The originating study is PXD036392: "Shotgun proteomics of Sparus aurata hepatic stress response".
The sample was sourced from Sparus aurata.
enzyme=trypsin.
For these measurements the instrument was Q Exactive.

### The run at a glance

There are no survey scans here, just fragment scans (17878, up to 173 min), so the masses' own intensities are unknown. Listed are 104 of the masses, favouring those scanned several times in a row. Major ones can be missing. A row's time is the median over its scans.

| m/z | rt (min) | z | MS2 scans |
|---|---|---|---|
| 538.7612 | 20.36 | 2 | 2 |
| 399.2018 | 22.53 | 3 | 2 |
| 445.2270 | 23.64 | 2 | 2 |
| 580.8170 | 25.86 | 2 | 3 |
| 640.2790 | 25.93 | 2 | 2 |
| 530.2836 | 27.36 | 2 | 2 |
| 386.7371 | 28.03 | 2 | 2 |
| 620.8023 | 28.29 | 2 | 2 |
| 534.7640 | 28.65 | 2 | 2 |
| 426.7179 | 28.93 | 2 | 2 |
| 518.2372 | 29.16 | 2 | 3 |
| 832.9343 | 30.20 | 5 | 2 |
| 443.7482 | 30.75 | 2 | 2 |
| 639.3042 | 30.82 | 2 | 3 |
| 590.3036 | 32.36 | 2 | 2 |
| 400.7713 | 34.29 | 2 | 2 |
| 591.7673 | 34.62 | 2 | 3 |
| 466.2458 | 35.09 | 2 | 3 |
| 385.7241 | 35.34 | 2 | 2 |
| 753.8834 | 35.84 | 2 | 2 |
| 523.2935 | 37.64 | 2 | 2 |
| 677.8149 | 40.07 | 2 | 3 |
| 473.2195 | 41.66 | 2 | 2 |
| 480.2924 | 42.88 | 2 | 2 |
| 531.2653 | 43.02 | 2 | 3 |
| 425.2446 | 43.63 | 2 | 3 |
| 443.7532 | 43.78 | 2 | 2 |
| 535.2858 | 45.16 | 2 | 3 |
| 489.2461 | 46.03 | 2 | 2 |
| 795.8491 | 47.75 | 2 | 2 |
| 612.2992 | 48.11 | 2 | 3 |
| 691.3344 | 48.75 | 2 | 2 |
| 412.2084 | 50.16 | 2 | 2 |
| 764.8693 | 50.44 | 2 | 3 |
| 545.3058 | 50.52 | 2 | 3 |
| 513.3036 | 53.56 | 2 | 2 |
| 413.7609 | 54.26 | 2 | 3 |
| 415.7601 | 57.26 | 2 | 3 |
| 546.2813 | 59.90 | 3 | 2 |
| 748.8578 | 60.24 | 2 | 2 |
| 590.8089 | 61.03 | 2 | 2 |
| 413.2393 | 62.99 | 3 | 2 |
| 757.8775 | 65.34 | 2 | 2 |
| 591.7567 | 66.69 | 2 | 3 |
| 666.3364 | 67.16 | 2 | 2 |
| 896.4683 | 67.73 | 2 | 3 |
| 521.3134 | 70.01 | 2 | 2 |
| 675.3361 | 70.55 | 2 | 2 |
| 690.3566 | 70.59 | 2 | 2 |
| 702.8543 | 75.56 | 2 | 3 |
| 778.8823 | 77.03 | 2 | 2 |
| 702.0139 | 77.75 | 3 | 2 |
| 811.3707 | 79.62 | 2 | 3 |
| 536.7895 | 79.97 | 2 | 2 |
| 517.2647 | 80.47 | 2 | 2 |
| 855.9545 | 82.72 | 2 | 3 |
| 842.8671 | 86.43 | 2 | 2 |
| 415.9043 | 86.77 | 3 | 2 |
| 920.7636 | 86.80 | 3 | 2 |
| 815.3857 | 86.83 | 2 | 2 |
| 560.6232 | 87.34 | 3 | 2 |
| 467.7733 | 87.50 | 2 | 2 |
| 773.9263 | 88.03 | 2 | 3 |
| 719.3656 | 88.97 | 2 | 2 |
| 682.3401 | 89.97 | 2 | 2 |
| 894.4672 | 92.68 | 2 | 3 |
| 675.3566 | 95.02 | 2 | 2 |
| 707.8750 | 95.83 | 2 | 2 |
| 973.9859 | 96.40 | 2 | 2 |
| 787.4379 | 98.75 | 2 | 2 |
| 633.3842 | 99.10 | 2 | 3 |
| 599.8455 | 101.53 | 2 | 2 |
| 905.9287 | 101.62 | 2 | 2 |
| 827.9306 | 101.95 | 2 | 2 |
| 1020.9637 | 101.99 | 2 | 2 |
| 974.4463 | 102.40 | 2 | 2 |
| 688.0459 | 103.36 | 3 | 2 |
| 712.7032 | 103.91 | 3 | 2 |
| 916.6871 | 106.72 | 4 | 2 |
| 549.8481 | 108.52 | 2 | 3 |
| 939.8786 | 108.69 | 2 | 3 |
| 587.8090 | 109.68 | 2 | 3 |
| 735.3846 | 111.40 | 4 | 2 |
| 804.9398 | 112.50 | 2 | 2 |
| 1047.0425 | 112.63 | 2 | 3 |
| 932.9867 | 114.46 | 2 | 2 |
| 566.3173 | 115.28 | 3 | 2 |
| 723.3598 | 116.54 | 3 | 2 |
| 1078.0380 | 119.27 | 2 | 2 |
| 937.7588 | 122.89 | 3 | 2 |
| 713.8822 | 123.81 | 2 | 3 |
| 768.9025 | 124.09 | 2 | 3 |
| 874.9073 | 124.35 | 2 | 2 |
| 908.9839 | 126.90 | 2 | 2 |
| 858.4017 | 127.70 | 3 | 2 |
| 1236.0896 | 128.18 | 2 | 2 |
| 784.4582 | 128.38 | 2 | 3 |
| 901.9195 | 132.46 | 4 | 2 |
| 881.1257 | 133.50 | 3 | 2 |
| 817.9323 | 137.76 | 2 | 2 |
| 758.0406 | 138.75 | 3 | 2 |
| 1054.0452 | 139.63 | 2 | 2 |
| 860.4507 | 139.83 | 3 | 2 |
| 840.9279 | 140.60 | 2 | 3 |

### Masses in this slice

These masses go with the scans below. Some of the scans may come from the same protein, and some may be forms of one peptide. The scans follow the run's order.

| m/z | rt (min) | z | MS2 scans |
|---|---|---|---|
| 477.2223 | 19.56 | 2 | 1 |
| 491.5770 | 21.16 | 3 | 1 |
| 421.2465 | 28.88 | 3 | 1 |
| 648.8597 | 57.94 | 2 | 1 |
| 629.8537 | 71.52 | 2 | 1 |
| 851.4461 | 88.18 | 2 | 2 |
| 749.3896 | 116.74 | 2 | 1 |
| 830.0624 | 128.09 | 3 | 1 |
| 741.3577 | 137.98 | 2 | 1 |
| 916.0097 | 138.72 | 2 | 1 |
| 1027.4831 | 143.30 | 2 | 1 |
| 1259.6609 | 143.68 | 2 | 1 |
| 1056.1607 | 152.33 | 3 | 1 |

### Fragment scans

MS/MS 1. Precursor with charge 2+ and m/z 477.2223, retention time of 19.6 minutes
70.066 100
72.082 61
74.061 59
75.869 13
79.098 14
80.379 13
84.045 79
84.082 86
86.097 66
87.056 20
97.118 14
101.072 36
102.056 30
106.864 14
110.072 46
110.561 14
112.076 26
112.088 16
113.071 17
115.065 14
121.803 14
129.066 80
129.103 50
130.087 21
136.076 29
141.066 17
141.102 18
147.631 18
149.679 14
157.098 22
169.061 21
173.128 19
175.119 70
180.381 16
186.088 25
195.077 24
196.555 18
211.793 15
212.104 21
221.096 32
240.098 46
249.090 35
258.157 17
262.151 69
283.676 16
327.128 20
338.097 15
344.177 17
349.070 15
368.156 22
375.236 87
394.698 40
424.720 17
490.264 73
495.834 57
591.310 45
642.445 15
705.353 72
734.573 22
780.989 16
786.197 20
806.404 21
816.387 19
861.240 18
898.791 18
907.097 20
Hits: {"M[+15.9949]TNTDLSR": "firm, 99%"}
Annotation: y1 = 175.119, y2 = 262.151, y3 = 375.236, y4 = 490.264, y5 = 591.310, y6 = 705.353, y7 = 806.404, b2 = 249.090, y6-H2O++ = 344.177, y7-H2O++ = 394.698, a2 = 221.096, imm. T = 74.061, imm. L/I = 86.097, imm. N = 87.056, imm. R-NH3 = 112.088

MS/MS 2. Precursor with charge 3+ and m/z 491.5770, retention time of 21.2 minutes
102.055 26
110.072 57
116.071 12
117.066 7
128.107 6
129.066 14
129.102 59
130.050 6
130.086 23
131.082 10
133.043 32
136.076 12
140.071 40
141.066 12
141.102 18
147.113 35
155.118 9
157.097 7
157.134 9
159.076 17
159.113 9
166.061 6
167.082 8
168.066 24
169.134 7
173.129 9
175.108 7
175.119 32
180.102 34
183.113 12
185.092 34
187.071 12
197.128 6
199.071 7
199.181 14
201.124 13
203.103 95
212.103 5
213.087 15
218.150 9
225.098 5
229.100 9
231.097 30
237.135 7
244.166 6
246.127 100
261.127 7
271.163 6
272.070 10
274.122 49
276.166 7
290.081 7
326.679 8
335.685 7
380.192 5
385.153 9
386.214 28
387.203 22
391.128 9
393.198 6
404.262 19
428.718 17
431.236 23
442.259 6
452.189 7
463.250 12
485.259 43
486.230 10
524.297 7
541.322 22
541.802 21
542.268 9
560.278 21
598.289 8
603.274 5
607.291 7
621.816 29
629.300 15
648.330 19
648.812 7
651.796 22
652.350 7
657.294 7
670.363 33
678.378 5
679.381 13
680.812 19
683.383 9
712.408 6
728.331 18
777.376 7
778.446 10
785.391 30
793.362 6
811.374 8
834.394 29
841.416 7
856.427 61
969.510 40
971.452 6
Hits: {"TEC[+57.0215]LLADEHTRK": "firm, 99%"}
Annotation: y1 = 147.113, y3 = 404.262, y4 = 541.322, y4++ = 271.163, y5 = 670.363, y5++ = 335.685, y6 = 785.391, y6++ = 393.198, y7 = 856.427, y7++ = 428.718, y8 = 969.510, y8++ = 485.259, y9++ = 541.802, y10++ = 621.816, b2 = 231.097, b3 = 391.128, y1-H2O = 129.102, y1-NH3 = 130.086, y4-NH3 = 524.297, y5-H2O = 652.350, y5-H2O++ = 326.679, b2-H2O = 213.087, a2 = 203.103, int(C[+57.0215]LL) = 387.203, imm. E = 102.055, imm. H = 110.072, imm. C(cam) = 133.043

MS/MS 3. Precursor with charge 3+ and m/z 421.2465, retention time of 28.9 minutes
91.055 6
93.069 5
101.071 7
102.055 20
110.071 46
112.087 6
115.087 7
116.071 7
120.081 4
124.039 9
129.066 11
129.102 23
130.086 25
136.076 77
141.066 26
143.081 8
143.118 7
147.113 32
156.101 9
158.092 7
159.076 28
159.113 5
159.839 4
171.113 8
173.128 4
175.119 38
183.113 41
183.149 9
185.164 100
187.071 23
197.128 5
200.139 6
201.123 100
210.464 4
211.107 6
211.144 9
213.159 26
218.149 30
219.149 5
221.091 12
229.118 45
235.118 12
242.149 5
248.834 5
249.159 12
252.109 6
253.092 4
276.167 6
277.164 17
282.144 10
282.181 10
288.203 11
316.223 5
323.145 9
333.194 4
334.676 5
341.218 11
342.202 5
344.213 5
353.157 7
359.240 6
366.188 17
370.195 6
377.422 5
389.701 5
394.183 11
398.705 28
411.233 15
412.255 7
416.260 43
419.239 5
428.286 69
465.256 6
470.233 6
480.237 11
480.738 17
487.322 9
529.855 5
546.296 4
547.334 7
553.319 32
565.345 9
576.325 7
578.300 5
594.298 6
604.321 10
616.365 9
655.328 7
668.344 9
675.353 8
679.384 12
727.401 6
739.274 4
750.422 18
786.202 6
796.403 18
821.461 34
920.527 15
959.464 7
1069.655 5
Hits: {"IVEVAANHPLAK": "firm, 99%"}
Annotation: y1 = 147.113, y2 = 218.149, y4 = 428.286, y5 = 565.345, y6 = 679.384, y7 = 750.422, y8 = 821.461, y8++ = 411.233, y9 = 920.527, b2 = 213.159, b3 = 342.202, y1-H2O = 129.102, y1-NH3 = 130.086, y2-H2O = 200.139, y2-NH3 = 201.123, a2 = 185.164, int(VAA) = 242.149, int(PLA) = 282.181, int(ANH) = 323.145, int(AANH) = 394.183, int(HPLA) = 419.239, imm. E = 102.055, imm. H = 110.071

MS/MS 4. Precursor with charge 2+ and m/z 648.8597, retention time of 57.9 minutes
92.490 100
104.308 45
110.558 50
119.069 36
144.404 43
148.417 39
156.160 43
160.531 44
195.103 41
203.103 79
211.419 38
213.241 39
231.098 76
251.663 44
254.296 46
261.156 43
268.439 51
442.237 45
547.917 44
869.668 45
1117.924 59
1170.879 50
Hits: {"TETELLHIVNK": "tentative, 60%"}
Annotation: y2 = 261.156, b2 = 231.098, a2 = 203.103

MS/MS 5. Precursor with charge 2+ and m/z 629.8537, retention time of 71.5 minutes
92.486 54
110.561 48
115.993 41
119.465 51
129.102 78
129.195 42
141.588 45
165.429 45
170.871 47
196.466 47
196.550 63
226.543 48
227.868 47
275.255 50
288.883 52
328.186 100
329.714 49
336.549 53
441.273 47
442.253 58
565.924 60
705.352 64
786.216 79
Hits: {"VIDLITSASPSR": "good, 90%"}
Annotation: y7 = 705.352, b3 = 328.186, b4 = 441.273

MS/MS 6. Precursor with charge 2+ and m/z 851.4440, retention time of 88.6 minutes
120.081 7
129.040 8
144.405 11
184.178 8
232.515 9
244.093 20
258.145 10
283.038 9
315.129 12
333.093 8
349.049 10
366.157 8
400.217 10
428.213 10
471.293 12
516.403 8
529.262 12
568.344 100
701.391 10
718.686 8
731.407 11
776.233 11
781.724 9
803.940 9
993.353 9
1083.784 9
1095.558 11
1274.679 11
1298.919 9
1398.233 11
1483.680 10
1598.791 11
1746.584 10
Hits: {"N[+0.9840]GAALTNSIQYPPVQK": "good, 85%"}
Annotation: y4 = 471.293, y5 = 568.344, y6 = 731.407, y11 = 1274.679, b3 = 244.093, b4 = 315.129, b5 = 428.213, b6 = 529.262, y2-NH3 = 258.145, a5 = 400.217

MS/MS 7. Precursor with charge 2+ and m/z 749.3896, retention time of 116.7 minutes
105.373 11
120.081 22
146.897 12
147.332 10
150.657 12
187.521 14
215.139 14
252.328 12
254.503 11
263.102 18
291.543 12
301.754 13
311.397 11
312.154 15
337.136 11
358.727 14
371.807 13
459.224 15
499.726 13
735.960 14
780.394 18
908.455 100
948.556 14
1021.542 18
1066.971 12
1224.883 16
Hits: {"FDLTLGASSVGQFR": "good, 90%"}
Annotation: y7 = 780.394, y9 = 908.455, y10 = 1021.542, b2 = 263.102, b4-H2O = 459.224, int(LT) = 215.139, imm. F = 120.081

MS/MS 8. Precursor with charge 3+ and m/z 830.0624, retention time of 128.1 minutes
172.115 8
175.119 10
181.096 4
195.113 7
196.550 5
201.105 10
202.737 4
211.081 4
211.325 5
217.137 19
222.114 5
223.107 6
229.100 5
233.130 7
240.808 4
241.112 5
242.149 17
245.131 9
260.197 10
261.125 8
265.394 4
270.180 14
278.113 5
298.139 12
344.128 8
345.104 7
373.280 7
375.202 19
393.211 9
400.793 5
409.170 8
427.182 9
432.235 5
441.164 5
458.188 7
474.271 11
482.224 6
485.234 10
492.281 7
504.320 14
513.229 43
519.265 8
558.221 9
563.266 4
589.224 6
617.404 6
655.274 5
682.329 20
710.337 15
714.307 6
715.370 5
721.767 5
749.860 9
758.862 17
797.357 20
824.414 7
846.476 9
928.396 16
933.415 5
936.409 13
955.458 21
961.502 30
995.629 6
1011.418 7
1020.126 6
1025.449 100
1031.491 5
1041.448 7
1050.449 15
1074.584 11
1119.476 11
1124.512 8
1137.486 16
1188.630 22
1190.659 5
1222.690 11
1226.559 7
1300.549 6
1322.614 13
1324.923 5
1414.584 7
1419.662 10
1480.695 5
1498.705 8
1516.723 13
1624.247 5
Hits: {"MIMHPYYNSYNLDNDIMLIK": "firm, 99%"}
Annotation: y2 = 260.197, y3 = 373.280, y4 = 504.320, y5 = 617.404, y7 = 846.476, y8 = 961.502, y9 = 1074.584, y10 = 1188.630, b2 = 245.131, b4 = 513.229, b7 = 936.409, b8 = 1050.449, b9 = 1137.486, b10 = 1300.549, b11 = 1414.584, b9-H2O = 1119.476, a2 = 217.137, a4 = 485.234, int(DND) = 345.104, int(LDND) = 458.188

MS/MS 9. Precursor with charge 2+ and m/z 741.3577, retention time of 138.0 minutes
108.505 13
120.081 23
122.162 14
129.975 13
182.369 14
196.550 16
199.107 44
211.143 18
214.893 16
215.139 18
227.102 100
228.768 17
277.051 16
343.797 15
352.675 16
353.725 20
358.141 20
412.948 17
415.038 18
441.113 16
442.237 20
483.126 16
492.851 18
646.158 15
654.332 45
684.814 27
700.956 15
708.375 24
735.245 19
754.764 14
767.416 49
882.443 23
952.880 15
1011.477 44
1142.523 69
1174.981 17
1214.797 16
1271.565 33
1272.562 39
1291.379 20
Hits: {"IPEMEDLGQFFR": "firm, 99%"}
Annotation: y5 = 654.332, y6 = 767.416, y7 = 882.443, y8 = 1011.477, y9 = 1142.523, y10 = 1271.565, y11++ = 684.814, b2 = 211.143, int(PEM) = 358.141, imm. F = 120.081, y10 13C = 1272.562

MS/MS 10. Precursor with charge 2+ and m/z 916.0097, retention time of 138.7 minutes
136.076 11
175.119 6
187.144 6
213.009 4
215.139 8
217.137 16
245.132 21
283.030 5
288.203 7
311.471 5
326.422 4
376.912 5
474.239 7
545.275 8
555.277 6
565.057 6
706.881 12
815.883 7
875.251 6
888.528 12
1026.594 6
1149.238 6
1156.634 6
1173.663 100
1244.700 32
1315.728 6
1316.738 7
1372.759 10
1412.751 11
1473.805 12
Hits: {"MIITGAAPTSPSVLGFLR": "firm, 99%"}
Annotation: y1 = 175.119, y2 = 288.203, y8 = 888.528, y11 = 1173.663, y12 = 1244.700, y13 = 1315.728, y14 = 1372.759, y15 = 1473.805, b2 = 245.132, y11-NH3 = 1156.634, a2 = 217.137, int(IT-CO) = 187.144, int(IT) = 215.139, y13 13C = 1316.738

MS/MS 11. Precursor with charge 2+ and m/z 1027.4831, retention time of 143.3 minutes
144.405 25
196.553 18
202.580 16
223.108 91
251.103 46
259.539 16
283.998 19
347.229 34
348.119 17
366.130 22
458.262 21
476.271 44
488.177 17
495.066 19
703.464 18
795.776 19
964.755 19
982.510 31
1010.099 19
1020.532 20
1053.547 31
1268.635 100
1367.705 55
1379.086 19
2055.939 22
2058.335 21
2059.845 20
Hits: {"SYYDSAVNTATEYIESIK": "good, 90%"}
Annotation: y3 = 347.229, y4 = 476.271, y8 = 982.510, y9 = 1053.547, y11 = 1268.635, y12 = 1367.705, b2 = 251.103, y4-H2O = 458.262, a2 = 223.108, int(YDS-H2O) = 348.119, int(YDS) = 366.130

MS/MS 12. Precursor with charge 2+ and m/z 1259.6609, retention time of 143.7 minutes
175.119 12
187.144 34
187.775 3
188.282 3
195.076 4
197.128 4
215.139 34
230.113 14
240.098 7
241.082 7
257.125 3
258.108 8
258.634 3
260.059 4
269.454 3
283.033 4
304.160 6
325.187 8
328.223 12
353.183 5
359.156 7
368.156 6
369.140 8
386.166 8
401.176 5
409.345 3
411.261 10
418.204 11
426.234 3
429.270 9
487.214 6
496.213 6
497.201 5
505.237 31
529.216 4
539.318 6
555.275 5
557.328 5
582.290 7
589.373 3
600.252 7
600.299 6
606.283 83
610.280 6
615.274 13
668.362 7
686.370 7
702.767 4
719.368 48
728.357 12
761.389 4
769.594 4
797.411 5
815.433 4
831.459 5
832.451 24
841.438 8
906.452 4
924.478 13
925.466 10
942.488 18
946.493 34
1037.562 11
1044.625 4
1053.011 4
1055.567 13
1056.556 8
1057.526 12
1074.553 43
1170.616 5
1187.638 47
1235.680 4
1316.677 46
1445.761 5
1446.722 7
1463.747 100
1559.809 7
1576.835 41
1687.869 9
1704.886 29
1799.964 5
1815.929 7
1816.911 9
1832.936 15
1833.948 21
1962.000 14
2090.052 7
Hits: {"TIITQEQQIFELQNLITSNER": "firm, 99%"}
Annotation: y1 = 175.119, y2 = 304.160, y3 = 418.204, y4 = 505.237, y5 = 606.283, y6 = 719.368, y7 = 832.451, y8 = 946.493, y9 = 1074.553, y10 = 1187.638, y11 = 1316.677, y12 = 1463.747, y13 = 1576.835, y14 = 1704.886, y15 = 1832.936, y16 = 1962.000, y17 = 2090.052, b2 = 215.139, b3 = 328.223, b4 = 429.270, b5 = 557.328, b6 = 686.370, b8 = 942.488, b9 = 1055.567, b15 = 1799.964, y3-NH3 = 401.176, y7-NH3 = 815.433, y9-NH3 = 1057.526, y10-NH3 = 1170.616, y12-NH3 = 1446.722, y13-NH3 = 1559.809, y14-NH3 = 1687.869, y15-NH3 = 1815.929, b2-H2O = 197.128, b4-H2O = 411.261, b5-H2O = 539.318, b6-H2O = 668.362, b8-H2O = 924.478, b8-NH3 = 925.466, b9-H2O = 1037.562, a2 = 187.144, int(TQ) = 230.113, int(QE-H2O) = 240.098, int(QQ) = 257.125, int(QE) = 258.108, int(TQE) = 359.156, int(QEQ-H2O) = 368.156, int(QEQ) = 386.166, int(TQEQ) = 487.214, y15 13C = 1833.948

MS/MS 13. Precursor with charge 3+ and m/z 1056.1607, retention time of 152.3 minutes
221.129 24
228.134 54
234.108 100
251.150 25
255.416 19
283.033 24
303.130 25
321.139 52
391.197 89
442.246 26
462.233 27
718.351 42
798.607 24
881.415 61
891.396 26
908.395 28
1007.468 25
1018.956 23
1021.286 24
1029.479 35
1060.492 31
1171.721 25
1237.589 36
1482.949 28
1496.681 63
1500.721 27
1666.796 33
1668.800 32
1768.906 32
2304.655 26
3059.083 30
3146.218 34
Hits: {"NLYADTTEVASTYAGIMQDQLYHIFSSQ": "good, 90%"}
Annotation: y2 = 234.108, y3 = 321.139, y6 = 718.351, y7 = 881.415, y10 = 1237.589, y12 = 1496.681, y14 = 1666.796, b2 = 228.134, b3 = 391.197, b4 = 462.233, b8 = 908.395, b9 = 1007.468, y3-H2O = 303.130, b10-H2O = 1060.492, int(HI) = 251.150

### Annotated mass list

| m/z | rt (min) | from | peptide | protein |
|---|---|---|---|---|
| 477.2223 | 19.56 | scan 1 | M[+15.9949]TNTDLSR | RPL4 |
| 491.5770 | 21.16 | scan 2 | TEC[+57.0215]LLADEHTRK | RRBP1 |
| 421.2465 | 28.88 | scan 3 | IVEVAANHPLAK | AB hydrolase-1 domain-containing protein (A0A671WL38) |
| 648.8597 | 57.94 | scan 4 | TETELLHIVNK (uncertain) | MAT1A, if the peptide is right |
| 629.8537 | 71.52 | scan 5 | VIDLITSASPSR | Golgi reassembly-stacking protein 1-like (A0A671XN89) |
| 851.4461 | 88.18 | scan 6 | N[+0.9840]GAALTNSIQYPPVQK | Ig-like domain-containing protein (A0A671USN8) |
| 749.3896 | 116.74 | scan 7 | FDLTLGASSVGQFR | Bactericidal permeability-increasing protein (A0A671Z349) |
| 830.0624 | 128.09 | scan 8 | MIMHPYYNSYNLDNDIMLIK | trypsin (A0A671W1D8) |
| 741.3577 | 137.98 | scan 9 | IPEMEDLGQFFR | acsl6 |
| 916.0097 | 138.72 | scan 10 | MIITGAAPTSPSVLGFLR | acsl6 |
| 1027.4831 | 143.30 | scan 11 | SYYDSAVNTATEYIESIK | apoc2 |
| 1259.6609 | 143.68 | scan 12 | TIITQEQQIFELQNLITSNER | FGG |
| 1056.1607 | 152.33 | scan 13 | NLYADTTEVASTYAGIMQDQLYHIFSSQ | apoc2 |

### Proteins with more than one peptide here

- Scans 9 and 10: 2 peptides of Long-chain-fatty-acid--CoA ligase (acsl6, A0A671WKI2). These scans cover residues 39-50 and 460-477 of its 728 residues.
- Scans 11 and 13: 2 peptides of Apolipoprotein C-II (apoc2, A0A671WIV1). These scans cover residues 43-60 and 70-97 of its 97 residues.